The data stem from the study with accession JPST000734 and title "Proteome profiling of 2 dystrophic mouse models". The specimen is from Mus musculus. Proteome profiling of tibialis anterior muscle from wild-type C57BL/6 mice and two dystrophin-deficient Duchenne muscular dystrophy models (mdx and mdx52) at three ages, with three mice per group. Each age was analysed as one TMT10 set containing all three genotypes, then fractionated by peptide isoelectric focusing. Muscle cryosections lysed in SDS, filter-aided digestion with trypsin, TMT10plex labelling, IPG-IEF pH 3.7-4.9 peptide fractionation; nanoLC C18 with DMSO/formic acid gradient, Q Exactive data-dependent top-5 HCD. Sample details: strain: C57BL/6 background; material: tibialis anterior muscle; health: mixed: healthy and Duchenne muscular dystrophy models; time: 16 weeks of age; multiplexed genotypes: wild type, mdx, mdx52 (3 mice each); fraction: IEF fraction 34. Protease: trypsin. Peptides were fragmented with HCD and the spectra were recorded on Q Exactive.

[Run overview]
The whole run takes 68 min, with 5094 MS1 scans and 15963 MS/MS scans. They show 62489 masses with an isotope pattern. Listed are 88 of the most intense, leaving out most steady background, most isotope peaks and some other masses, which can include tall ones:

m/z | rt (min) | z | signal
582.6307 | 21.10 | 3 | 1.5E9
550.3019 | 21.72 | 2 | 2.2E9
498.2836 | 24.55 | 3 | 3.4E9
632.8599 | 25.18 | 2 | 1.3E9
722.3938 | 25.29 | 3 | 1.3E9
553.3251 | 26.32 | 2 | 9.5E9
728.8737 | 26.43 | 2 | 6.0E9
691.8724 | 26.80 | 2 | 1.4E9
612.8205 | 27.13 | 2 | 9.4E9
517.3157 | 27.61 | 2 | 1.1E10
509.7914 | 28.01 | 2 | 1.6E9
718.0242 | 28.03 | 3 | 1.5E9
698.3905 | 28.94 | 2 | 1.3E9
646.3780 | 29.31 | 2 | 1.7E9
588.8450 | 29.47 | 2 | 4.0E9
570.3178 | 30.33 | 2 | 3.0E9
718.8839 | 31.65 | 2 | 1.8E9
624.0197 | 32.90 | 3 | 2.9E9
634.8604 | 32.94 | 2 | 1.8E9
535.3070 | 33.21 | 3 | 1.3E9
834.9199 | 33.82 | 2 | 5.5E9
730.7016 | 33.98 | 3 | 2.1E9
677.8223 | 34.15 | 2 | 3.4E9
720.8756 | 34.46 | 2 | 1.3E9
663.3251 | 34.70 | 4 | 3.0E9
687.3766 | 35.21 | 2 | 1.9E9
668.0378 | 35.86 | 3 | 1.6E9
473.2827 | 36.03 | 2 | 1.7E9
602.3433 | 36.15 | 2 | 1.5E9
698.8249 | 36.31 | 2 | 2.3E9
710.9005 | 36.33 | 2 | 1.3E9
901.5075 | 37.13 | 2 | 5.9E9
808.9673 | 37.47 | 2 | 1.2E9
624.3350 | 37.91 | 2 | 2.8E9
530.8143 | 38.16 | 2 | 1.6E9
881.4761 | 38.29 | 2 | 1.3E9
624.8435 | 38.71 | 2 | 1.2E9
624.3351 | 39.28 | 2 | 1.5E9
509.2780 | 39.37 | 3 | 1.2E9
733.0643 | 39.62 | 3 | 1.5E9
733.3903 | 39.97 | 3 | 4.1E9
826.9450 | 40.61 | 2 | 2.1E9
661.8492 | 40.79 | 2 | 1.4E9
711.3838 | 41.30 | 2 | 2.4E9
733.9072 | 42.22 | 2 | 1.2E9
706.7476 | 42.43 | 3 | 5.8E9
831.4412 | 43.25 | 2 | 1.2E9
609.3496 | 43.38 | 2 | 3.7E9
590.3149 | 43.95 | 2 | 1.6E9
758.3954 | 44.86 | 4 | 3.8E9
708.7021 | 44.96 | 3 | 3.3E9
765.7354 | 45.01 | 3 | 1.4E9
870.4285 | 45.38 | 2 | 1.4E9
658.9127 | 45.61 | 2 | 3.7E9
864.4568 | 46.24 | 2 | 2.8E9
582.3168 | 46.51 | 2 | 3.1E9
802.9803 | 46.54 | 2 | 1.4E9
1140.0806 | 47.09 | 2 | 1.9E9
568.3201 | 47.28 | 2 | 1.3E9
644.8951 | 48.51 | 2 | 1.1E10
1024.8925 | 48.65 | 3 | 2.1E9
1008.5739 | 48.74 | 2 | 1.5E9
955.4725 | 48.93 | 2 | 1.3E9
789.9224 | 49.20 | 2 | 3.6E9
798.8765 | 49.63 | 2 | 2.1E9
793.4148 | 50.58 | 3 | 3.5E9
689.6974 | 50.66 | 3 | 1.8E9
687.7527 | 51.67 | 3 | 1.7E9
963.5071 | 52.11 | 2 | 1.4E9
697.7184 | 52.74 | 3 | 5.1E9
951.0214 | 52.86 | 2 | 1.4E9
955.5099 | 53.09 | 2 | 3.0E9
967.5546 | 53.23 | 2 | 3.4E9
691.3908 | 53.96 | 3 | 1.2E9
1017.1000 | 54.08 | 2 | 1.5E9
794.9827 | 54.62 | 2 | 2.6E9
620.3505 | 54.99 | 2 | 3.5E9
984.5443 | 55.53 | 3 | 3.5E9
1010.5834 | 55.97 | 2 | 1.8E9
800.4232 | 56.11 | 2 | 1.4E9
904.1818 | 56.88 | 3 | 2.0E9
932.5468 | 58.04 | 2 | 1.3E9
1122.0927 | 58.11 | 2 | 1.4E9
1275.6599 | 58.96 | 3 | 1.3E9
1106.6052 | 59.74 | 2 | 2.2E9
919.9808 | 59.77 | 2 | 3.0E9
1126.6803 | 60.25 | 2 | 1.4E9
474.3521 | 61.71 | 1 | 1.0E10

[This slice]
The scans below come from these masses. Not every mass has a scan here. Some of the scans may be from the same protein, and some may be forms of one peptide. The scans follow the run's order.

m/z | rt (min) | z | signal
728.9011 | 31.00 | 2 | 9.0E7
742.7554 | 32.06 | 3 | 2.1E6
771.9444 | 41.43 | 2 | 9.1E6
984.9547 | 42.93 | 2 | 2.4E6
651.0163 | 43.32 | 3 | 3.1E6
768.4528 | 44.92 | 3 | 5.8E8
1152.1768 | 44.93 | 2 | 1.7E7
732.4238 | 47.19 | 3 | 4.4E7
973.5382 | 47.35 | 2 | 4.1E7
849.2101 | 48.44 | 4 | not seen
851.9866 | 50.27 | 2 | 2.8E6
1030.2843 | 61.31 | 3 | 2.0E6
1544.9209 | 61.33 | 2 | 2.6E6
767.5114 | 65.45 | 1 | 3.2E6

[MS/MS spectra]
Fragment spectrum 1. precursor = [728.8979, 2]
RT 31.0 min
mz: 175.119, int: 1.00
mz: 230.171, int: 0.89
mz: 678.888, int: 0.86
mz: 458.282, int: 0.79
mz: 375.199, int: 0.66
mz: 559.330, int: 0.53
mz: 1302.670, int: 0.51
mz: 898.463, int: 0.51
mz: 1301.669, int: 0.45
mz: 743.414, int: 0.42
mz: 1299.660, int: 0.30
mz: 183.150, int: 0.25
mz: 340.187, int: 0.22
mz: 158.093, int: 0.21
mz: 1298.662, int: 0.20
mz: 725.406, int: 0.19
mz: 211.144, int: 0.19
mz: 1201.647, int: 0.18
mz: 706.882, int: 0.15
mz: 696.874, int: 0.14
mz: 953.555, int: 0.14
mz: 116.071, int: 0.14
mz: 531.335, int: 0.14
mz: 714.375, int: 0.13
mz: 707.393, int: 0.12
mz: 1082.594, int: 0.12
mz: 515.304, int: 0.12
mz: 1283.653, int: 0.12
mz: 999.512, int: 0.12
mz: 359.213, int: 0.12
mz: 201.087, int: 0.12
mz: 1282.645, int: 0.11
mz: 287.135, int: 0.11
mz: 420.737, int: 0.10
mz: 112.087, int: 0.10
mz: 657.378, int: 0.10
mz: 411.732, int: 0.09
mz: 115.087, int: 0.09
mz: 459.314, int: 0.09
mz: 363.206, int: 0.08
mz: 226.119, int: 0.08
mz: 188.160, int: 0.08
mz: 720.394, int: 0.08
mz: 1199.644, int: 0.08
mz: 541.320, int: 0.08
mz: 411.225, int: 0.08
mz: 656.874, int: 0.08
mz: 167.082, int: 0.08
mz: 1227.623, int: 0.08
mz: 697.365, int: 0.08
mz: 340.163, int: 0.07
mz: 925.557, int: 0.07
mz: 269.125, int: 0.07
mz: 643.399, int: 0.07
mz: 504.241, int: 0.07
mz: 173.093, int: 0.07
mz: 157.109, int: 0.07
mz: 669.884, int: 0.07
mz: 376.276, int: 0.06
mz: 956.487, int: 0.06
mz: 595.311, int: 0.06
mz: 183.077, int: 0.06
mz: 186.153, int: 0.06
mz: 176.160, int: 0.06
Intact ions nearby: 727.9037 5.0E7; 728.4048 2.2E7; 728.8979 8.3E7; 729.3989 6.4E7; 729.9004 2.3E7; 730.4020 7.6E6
Peak identities: y1 175.119, y3 375.199, y4 504.241, y6 714.375, y8 898.463, y9 999.512, b1 458.282, b2 559.330, b4 743.414, b5(2+) 420.737, b6 953.555, b7 1082.594, y1-H2O 157.109, y1-NH3 158.093, y2-NH3 287.135, b2-H2O 541.320, b4-H2O 725.406, b5-H2O(2+) 411.732, a2 531.335, a6 925.557, int EA-CO 173.093, int EA-H2O 183.077, int PI-CO 183.150, int EA 201.087, int PI 211.144, int PIE 340.187, int PIEA 411.225, int PSPIEA 595.311, imm R-NH3 112.087, cleaved tag 230.171
Possible peptides:
* (tmt)-K(succ)TPSPIEAER - 0.90

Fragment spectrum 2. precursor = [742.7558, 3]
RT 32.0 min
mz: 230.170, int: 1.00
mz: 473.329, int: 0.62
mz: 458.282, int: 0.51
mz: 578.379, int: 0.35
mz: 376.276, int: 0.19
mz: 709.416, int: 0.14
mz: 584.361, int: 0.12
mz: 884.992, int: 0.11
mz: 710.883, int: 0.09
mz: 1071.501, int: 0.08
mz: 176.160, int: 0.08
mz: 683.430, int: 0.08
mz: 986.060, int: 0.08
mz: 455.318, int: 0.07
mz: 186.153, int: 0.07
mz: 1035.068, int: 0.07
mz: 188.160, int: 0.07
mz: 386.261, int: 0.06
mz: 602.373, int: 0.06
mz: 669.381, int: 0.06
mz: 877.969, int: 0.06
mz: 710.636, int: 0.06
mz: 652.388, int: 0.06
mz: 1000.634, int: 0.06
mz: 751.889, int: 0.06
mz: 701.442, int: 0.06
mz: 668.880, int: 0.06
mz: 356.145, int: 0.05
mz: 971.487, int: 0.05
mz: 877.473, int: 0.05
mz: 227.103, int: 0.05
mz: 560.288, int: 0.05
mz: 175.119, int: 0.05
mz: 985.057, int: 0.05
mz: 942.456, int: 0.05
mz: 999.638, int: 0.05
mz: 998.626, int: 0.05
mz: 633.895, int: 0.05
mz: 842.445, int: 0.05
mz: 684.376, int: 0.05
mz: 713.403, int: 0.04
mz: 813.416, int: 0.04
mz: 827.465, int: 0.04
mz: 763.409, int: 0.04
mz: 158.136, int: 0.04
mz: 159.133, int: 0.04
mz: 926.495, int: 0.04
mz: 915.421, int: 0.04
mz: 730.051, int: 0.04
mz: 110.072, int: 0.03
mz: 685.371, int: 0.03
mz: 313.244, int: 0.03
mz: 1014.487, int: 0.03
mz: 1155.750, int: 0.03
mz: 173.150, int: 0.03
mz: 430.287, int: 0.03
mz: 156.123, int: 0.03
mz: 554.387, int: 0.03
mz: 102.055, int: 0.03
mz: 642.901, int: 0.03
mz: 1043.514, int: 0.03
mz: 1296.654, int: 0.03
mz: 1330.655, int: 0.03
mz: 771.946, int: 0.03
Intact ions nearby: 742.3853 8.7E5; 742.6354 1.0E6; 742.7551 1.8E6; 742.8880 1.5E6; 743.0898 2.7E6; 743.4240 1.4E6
Peak identities: y1 376.276, y2 473.329, y3 602.373, y4 701.442, y6 1155.750, y6(2+) 578.379, y7(2+) 642.901, y9(2+) 771.946, y11(2+) 884.992, b1 458.282, b3 684.376, b4 813.416, b5 942.456, b6 1071.501, b8(2+) 763.409, b10(2+) 877.473, y2-H2O 455.318, y3-H2O 584.361, y4-H2O 683.430, y7-H2O(2+) 633.895, y10-H2O(2+) 827.465, a1 430.287, a6 1043.514, int PE 227.103, int PEE 356.145, int PK(tmt)V 554.387, int EEPK(tmt) 713.403, imm E 102.055, cleaved tag 230.170, b10(2+) 13C 877.969
Possible peptides:
* (tmt)-K(succ)PEEEEPK(tmt)VEPK(tmt) - 0.90

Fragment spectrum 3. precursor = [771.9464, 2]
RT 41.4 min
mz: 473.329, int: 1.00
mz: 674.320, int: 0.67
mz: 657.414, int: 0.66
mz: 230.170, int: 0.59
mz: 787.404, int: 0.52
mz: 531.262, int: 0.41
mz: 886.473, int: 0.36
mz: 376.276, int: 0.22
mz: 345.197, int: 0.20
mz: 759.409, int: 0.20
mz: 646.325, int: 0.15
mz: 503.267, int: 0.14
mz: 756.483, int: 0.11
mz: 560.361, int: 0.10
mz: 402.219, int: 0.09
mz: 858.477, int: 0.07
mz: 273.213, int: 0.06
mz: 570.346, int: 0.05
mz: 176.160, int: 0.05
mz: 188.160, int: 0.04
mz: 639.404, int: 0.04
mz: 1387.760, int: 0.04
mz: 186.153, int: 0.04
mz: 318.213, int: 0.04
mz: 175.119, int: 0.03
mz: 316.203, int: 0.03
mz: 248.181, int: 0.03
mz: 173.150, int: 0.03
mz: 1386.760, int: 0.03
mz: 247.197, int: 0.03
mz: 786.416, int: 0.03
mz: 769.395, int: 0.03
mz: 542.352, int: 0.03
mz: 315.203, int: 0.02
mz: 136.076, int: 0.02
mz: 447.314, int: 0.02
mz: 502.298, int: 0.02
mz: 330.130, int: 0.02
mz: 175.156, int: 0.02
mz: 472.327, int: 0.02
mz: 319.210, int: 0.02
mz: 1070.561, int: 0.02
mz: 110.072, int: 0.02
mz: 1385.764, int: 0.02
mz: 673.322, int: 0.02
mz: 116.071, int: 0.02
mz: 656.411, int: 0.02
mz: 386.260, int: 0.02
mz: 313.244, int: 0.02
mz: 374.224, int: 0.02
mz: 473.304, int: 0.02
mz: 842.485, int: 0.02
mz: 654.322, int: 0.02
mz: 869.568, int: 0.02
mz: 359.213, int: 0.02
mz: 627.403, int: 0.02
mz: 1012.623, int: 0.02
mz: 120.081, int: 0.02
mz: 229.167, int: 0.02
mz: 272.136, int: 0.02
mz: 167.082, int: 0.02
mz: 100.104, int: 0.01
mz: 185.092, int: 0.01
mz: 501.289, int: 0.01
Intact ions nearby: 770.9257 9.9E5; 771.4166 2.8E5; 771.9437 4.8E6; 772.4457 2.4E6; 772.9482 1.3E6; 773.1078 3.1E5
Peak identities: y1 376.276, y2 473.329, y3 560.361, y4 657.414, y5 756.483, y6 869.568, y7 1012.623, b1 345.197, b2 402.219, b3 531.262, b4 674.320, b5 787.404, b6 886.473, b8 1070.561, y3-H2O 542.352, y4-H2O 639.404, b5-H2O 769.395, a2 374.224, a3 503.267, a4 646.325, a5 759.409, a6 858.477, int PS-H2O 167.082, int PS 185.092, int GEE(me) 330.130, cleaved tag 230.170
Possible peptides:
* (tmt)-DGEE(me)IVPSPK(tmt) - 0.90

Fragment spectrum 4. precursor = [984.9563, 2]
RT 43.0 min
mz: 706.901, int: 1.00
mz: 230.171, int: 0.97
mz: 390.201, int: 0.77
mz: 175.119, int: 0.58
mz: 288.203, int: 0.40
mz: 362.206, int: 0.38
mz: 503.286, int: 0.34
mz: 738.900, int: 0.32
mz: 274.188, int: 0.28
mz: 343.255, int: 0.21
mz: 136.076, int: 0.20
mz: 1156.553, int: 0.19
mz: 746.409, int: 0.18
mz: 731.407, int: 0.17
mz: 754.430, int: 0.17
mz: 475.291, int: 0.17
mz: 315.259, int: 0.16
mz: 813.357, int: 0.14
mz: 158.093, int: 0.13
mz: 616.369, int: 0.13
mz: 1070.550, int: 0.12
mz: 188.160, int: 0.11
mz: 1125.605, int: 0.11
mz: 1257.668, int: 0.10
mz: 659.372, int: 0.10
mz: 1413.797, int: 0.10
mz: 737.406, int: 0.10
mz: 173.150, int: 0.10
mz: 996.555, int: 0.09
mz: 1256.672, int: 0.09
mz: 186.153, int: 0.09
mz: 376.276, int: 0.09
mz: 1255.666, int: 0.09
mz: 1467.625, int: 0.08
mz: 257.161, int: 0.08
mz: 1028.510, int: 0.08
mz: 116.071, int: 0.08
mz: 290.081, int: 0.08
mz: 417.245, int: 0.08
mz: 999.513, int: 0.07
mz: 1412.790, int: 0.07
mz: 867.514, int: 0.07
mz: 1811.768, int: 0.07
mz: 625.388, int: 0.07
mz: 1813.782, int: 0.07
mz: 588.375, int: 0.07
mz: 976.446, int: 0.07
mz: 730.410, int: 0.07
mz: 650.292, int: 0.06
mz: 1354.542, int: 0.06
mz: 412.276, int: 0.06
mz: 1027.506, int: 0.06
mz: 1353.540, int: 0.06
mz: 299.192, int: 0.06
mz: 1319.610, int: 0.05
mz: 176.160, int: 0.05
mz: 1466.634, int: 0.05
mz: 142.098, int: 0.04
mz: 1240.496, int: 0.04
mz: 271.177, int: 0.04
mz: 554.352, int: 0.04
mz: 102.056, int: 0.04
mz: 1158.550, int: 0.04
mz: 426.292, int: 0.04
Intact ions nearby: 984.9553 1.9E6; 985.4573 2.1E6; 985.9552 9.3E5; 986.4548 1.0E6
Peak identities: y1 175.119, y2 274.188, y5 650.292, y6 813.357, y11 1353.540, y12 1466.634, b1 390.201, b2 503.286, b3 616.369, b4 730.410, b7 1027.506, b8 1156.553, b9 1319.610, y1-NH3 158.093, y2-NH3 257.161, a1 362.206, a2 475.291, a3 588.375, a7 999.513, prec-NH3(2+) 976.446, imm E 102.056, imm Y 136.076, cleaved tag 230.171, y11 13C 1354.542, y12 13C 1467.625
Possible peptides:
* (tmt)-C(cam)LLND(-h2o)EAEYSC(cam)EVR - 0.75
* (tmt)-C(cam)LLNDE(-h2o)AEYSC(cam)EVR - 0.10

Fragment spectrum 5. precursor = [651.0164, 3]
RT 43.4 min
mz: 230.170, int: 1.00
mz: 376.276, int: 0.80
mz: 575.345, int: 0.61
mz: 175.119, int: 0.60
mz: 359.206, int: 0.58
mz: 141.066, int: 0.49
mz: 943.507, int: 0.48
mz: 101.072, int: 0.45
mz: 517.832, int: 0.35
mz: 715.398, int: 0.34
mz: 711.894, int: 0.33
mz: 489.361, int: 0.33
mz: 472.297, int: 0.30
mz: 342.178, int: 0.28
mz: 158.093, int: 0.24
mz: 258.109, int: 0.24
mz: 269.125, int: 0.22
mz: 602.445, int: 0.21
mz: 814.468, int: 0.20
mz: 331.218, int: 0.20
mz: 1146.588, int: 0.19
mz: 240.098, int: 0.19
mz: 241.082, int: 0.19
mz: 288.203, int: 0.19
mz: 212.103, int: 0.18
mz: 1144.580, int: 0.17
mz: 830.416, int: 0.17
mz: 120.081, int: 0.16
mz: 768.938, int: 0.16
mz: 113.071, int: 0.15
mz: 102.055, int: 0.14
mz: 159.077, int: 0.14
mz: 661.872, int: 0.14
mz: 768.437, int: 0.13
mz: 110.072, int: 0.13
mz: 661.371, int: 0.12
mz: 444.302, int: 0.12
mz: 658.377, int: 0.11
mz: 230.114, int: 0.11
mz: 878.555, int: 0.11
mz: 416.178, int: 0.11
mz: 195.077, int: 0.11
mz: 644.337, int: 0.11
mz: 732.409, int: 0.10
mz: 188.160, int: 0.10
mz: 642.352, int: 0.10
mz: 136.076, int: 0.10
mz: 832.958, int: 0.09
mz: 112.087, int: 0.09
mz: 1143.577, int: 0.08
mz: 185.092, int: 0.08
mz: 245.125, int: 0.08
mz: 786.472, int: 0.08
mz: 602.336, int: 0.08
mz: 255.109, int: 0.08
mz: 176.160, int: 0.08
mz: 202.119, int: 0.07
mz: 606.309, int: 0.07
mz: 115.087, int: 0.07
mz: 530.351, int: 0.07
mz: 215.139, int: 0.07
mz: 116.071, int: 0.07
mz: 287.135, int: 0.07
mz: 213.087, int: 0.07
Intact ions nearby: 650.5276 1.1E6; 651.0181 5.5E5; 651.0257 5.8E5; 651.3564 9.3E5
Peak identities: y1 376.276, y2 489.361, y3 602.445, y5 878.555, y6(2+) 517.832, y7(2+) 575.345, y9(2+) 661.371, y10(2+) 711.894, y11(2+) 768.437, y12(2+) 832.958, b2 159.077, b3 287.135, b4 416.178, b2-H2O 141.066, b3-H2O 269.125, imm Q 101.072, imm E 102.055, imm R-NH3 112.087, imm F 120.081, cleaved tag 230.170, y9(2+) 13C 661.872, y11(2+) 13C 768.938
Possible peptides:
* GTQEITGDDRFELIK(tmt) - 0.99

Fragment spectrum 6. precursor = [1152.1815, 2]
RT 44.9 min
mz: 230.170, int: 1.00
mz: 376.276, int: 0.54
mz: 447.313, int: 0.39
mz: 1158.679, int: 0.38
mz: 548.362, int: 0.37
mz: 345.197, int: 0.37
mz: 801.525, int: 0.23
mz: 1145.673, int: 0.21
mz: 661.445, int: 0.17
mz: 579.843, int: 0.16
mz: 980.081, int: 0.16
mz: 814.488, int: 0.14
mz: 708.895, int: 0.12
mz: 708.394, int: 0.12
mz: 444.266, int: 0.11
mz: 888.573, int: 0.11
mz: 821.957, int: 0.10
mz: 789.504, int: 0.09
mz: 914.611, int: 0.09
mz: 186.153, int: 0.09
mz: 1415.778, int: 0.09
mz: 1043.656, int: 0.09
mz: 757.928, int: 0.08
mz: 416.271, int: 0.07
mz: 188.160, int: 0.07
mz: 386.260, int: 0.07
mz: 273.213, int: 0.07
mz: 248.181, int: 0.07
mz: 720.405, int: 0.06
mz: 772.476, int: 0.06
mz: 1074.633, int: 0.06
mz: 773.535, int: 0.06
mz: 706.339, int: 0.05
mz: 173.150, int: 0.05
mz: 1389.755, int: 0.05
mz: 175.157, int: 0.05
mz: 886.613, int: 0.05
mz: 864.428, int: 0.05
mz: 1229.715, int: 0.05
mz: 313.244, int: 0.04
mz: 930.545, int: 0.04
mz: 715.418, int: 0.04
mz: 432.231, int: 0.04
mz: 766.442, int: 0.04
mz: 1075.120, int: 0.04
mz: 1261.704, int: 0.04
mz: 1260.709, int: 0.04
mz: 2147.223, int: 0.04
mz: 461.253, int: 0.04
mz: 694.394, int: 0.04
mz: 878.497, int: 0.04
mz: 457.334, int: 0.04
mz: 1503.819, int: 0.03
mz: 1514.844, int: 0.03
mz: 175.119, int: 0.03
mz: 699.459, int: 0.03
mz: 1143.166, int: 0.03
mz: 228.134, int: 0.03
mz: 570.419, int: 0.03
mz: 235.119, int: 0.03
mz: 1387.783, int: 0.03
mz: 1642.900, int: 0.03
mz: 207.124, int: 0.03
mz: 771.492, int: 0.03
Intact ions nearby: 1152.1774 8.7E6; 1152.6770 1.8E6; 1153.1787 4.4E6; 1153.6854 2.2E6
Peak identities: y1 376.276, y2 447.313, y3 548.362, y4 661.445, y5 789.504, y6 888.573, y8 1074.633, y9 1145.673, y10 1260.709, y11 1389.755, y13(2+) 930.545, y14(2+) 980.081, b1 345.197, b2 444.266, b3 801.525, b4 914.611, b5 1043.656, b6 1158.679, b7 1229.715, b9 1415.778, b9(2+) 708.394, b10 1514.844, b10(2+) 757.928, b11 1642.900, b11(2+) 821.957, b12(2+) 878.497, y5-H2O 771.492, y5-NH3 772.476, a2 416.271, a3 773.535, a4 886.613, a9 1387.783, prec-H2O(2+) 1143.166, int VQ 228.134, int VK(tmt) 457.334, int VK(tmt)L 570.419, int VK(tmt)LE 699.459, int K(tmt)LED 715.418, cleaved tag 230.170, b9(2+) 13C 708.895, y10 13C 1261.704
Possible peptides:
* (tmt)-DVK(tmt)LEDAGEVQLTAK(tmt) - 0.99

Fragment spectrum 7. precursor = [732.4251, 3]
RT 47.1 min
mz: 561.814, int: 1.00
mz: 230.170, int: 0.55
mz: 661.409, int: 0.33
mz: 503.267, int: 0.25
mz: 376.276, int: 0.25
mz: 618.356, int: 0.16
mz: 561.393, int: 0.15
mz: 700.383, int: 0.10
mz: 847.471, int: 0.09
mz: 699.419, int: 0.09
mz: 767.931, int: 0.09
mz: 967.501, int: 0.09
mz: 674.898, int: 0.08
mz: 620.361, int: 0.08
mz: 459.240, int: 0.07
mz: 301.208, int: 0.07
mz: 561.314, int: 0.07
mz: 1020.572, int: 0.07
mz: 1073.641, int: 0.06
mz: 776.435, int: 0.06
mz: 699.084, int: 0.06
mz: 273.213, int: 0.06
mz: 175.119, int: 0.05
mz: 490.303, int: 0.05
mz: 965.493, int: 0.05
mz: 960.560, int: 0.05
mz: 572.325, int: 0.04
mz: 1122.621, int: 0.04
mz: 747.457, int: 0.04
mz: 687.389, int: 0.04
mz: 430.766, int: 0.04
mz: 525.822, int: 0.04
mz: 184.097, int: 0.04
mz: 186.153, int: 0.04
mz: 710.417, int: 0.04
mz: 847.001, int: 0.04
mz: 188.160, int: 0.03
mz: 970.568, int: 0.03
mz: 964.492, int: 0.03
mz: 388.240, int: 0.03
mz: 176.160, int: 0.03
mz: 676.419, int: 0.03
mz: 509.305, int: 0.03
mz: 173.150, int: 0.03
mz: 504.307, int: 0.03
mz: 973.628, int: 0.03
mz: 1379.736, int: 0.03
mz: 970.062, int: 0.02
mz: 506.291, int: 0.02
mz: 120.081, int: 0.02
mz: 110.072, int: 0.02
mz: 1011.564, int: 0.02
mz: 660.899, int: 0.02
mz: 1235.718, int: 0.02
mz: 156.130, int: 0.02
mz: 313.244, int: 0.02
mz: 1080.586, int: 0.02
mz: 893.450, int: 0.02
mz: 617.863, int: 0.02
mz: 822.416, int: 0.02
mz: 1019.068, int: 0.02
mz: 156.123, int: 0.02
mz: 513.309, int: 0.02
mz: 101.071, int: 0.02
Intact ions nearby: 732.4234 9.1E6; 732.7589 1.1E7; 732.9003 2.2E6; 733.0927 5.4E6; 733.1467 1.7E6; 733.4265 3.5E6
Peak identities: y1 376.276, y3 661.409, y4 776.435, y5 847.471, y6 960.560, y7 1073.641, y10(2+) 847.001, b1 301.208, b2 388.240, b3 503.267, b4(2+) 430.766, b6 1122.621, b6(2+) 561.814, b7(2+) 618.356, b8(2+) 674.898, b9(2+) 710.417, b10(2+) 767.931, a1 273.213, int DK(tmt)F 620.361, imm F 120.081, cleaved tag 230.170
Possible peptides:
* (tmt)-ASDK(tmt)FDIIADGK(succ)K(tmt) - 0.90

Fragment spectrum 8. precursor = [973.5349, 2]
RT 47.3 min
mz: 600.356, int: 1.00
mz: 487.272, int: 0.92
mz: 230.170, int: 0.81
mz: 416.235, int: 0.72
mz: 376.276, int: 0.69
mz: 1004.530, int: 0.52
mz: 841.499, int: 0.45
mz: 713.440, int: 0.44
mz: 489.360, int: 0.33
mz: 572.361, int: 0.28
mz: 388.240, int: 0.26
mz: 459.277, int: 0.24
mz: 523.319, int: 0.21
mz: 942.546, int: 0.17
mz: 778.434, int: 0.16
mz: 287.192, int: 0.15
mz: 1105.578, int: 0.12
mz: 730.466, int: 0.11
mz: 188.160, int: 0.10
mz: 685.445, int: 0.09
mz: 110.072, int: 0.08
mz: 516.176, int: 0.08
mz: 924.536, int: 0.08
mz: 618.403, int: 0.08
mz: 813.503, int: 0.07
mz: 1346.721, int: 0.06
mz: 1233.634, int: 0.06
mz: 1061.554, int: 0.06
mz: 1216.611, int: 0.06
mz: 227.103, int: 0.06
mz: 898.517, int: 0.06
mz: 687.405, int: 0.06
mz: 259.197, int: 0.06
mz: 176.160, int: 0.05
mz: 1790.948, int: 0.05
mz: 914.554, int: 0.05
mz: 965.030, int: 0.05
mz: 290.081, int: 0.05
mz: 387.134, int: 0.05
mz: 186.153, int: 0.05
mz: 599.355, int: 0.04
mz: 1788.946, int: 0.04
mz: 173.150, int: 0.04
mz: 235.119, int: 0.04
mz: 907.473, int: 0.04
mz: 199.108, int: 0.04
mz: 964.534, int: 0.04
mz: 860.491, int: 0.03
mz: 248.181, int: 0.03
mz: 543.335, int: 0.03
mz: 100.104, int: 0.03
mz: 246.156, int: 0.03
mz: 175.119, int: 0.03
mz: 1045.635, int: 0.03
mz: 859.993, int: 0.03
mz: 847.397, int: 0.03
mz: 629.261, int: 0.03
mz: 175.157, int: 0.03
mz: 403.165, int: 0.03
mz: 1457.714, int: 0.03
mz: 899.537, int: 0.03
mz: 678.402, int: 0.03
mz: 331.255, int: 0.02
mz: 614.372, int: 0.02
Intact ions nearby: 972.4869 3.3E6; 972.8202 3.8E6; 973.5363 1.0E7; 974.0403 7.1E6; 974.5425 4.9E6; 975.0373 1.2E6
Peak identities: y1 376.276, y2 489.360, y3 618.403, y4 778.434, y5 907.473, y6 1004.530, y7 1105.578, y8 1233.634, y9 1346.721, b1 287.192, b2 416.235, b3 487.272, b4 600.356, b5 713.440, b6 841.499, b7 942.546, b11 1457.714, y8-NH3 1216.611, b7-H2O 924.536, a1 259.197, a2 388.240, a3 459.277, a4 572.361, a5 685.445, a6 813.503, a7 914.554, prec-H2O(2+) 964.534, prec-NH3(2+) 965.030, int TP 199.108, int PE 227.103, int EC(cam) 290.081, int PEC(cam) 387.134, int C(cam)EI 403.165, int PEC(cam)E 516.176, int PEC(cam)EI 629.261, cleaved tag 230.170
Possible peptides:
* (tmt)-GEALLQTPEC(cam)EIK(tmt) - 0.99

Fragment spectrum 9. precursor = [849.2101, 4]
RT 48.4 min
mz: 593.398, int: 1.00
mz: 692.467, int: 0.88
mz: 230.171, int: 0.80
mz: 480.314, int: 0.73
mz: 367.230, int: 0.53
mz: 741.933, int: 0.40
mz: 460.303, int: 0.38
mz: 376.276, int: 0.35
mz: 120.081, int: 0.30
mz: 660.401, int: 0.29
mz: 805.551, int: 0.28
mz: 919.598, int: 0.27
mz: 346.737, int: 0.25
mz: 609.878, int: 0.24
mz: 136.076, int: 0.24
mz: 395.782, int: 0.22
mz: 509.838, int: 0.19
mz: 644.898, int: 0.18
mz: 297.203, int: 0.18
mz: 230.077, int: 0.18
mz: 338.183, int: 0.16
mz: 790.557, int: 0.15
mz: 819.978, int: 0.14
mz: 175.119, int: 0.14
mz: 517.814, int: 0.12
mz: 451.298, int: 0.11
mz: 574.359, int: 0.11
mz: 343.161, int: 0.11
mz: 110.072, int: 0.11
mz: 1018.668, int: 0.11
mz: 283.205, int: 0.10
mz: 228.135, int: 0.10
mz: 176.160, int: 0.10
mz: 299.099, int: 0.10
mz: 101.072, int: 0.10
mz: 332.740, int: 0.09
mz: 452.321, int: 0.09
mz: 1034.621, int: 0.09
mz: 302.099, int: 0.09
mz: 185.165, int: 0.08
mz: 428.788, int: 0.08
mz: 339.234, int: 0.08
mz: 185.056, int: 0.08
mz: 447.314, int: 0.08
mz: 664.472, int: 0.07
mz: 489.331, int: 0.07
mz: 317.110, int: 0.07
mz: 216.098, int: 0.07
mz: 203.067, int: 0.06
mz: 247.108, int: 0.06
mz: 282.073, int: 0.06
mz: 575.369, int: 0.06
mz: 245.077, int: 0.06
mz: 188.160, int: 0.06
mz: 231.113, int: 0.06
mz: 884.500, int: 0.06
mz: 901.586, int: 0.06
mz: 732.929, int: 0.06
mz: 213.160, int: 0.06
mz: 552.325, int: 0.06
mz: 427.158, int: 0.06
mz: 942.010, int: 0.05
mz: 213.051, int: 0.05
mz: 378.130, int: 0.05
Peak identities: y1 376.276, y3 790.557, y3(2+) 395.782, y5 1018.668, y5(2+) 509.838, y6(2+) 574.359, y7(2+) 609.878, y8(2+) 660.401, y9(2+) 741.933, y11(2+) 819.978, y12(2+) 884.500, y13(2+) 942.010, b1 367.230, b2 480.314, b3 593.398, b3(2+) 297.203, b4 692.467, b4(2+) 346.737, b5 805.551, b6 919.598, b6(2+) 460.303, b7 1034.621, b7(2+) 517.814, y9-H2O(2+) 732.929, b6-H2O 901.586, b6-H2O(2+) 451.298, b8-H2O(2+) 552.325, a1 339.234, a2 452.321, a4 664.472, int DS-H2O 185.056, int LV-CO 185.165, int DS 203.067, int LV 213.160, int SQ 216.098, int IN 228.135, int ND 230.077, int DE 245.077, int NDS-H2O 299.099, int DEG 302.099, int NDS 317.110, int IND 343.161, int FDD 378.130, imm Q 101.072, imm H 110.072, imm F 120.081, imm Y 136.076, cleaved tag 230.171
Possible peptides:
* (tmt)-HILVINDSQFDDEGVYTAEVEGK(tmt)K(tmt) - 0.99

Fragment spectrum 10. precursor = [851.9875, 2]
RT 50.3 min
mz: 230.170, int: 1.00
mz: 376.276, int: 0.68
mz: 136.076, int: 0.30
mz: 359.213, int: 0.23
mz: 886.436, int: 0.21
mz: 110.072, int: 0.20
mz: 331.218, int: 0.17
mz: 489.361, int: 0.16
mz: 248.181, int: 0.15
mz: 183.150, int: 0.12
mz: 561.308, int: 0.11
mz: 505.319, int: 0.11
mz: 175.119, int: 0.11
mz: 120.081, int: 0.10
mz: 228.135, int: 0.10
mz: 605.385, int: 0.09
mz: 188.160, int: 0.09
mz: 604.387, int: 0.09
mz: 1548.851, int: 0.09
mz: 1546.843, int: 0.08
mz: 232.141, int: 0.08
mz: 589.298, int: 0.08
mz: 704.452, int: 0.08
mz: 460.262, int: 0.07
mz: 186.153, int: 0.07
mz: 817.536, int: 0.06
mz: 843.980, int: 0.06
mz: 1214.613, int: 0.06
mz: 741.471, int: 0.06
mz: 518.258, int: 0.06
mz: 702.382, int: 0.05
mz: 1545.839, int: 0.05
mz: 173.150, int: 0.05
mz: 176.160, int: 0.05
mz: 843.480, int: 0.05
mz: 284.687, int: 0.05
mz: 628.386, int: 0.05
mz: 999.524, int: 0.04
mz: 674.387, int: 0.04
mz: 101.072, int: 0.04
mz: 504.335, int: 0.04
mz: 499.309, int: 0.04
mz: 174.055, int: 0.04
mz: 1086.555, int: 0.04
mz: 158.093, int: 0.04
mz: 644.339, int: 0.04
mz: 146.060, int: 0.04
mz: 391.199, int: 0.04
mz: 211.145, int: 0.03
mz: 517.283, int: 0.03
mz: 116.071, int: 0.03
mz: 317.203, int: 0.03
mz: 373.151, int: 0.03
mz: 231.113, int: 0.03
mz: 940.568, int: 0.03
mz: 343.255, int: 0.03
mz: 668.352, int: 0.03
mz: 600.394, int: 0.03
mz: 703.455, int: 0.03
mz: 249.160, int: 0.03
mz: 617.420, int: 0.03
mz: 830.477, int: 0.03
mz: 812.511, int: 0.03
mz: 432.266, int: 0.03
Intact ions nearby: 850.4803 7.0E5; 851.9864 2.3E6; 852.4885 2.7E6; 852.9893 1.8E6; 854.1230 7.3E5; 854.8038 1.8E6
Peak identities: y1 376.276, y2 489.361, y3 617.420, y4 704.452, y5 817.536, b1 359.213, b2 460.262, b3 561.308, b4 674.387, b6 886.436, b7 999.524, b8 1086.555, b9 1214.613, y3-NH3 600.394, a1 331.218, a2 432.266, prec-NH3(2+) 843.480, imm Q 101.072, cleaved tag 230.170, prec-NH3(2+) 13C 843.980
Possible peptides:
* (tmt)-ETTLD(-h2o)DISQIK(tmt) - 0.45
* (tmt)-ETTLDD(-h2o)ISQIK(tmt) - 0.40

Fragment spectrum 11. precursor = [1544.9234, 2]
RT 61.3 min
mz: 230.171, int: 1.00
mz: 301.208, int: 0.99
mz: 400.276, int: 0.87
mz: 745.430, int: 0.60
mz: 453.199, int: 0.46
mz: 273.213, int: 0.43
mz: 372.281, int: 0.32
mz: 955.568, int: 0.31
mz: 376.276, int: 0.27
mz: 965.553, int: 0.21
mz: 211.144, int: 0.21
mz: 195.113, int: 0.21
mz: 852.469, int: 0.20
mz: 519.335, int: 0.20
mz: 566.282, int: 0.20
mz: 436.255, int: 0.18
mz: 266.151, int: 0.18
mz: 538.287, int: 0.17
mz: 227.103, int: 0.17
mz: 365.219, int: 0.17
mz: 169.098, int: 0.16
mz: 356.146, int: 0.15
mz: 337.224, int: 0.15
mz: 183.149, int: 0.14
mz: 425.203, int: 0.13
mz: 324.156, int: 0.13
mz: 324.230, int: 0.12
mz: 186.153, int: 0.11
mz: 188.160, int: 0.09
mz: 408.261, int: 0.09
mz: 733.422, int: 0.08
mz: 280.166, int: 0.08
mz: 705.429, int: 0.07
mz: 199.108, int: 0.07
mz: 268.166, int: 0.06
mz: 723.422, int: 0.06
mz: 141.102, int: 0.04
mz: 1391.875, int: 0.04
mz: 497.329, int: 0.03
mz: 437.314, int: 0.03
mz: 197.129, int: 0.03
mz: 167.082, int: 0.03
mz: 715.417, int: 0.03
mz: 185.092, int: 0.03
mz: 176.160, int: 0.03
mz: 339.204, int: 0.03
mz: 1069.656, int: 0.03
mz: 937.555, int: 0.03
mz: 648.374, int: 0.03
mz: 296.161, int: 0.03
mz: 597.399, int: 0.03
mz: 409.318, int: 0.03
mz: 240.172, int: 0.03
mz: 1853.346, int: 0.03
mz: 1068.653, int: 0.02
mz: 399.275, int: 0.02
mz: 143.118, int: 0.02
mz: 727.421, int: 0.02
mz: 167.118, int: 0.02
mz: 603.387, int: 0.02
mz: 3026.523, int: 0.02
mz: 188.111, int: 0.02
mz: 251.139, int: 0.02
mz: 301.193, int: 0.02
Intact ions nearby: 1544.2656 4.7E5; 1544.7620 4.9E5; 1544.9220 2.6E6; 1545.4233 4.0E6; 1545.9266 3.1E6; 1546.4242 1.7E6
Peak identities: y1 376.276, y2 519.335, y3 648.374, y4 745.430, y6 955.568, y7 1068.653, y10 1391.875, b1 301.208, b2 400.276, b3 497.329, b5 723.422, b6 852.469, b7 965.553, y4-H2O 727.421, y6-H2O 937.555, a1 273.213, a2 372.281, int PA-CO 141.102, int PS-H2O 167.082, int PP-CO 167.118, int PA 169.098, int IP-CO 183.149, int PS 185.092, int PP 195.113, int VP 197.129, int PE-CO 199.108, int IP 211.144, int PE 227.103, int PPA 266.151, int PAV 268.166, int PPE 324.156, int IPL 324.230, int PAVA 339.204, int PEE 356.146, int PPAV 365.219, int PPAVA 436.255, int IPLL 437.314, int PPEE 453.199, int PPEEI 566.282, cleaved tag 230.171, y7 13C 1069.656
Possible peptides:
* (tmt)-AVPPEEIPPAVAPSIPLLLPLPEE(me)K(tmt) - 0.90

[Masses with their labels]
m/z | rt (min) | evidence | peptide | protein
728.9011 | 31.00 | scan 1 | (tmt)-K(succ)TPSPIEAER | Ttn
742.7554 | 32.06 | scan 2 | (tmt)-K(succ)PEEEEPK(tmt)VEPK(tmt) | Ttn
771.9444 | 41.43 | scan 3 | (tmt)-DGEE(me)IVPSPK(tmt) | Ttn
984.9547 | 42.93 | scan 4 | (tmt)-C(cam)LLND(-h2o)EAEYSC(cam)EVR (site uncertain) | Ttn
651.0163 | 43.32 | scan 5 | GTQEITGDDRFELIK(tmt) | Ttn
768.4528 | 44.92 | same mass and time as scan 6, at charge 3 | (tmt)-DVK(tmt)LEDAGEVQLTAK(tmt) | Ttn
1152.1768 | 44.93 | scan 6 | (tmt)-DVK(tmt)LEDAGEVQLTAK(tmt) | Ttn
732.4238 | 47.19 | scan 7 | (tmt)-ASDK(tmt)FDIIADGK(succ)K(tmt) | Ttn
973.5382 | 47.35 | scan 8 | (tmt)-GEALLQTPEC(cam)EIK(tmt) | Ttn
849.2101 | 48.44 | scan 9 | (tmt)-HILVINDSQFDDEGVYTAEVEGK(tmt)K(tmt) | Ttn
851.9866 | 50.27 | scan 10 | (tmt)-ETTLD(-h2o)DISQIK(tmt) (site uncertain) | Ttn
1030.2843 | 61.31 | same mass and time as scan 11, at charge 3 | (tmt)-AVPPEEIPPAVAPSIPLLLPLPEE(me)K(tmt) | Ttn
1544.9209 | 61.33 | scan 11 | (tmt)-AVPPEEIPPAVAPSIPLLLPLPEE(me)K(tmt) | Ttn
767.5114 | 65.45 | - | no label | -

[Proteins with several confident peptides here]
- Scans 1, 2, 3, 4, 5, 6, 7, 8, 9, 10 and 11: 11 peptides of Titin (Ttn, A2ASS6). These scans cover residues 9839-9863, 12747-12758, 12868-12877, 13315-13351, 13423-13433, 13486-13495, 13664-13678, 13932-13944, 14045-14059 and 14224-14237 of its 35213 residues.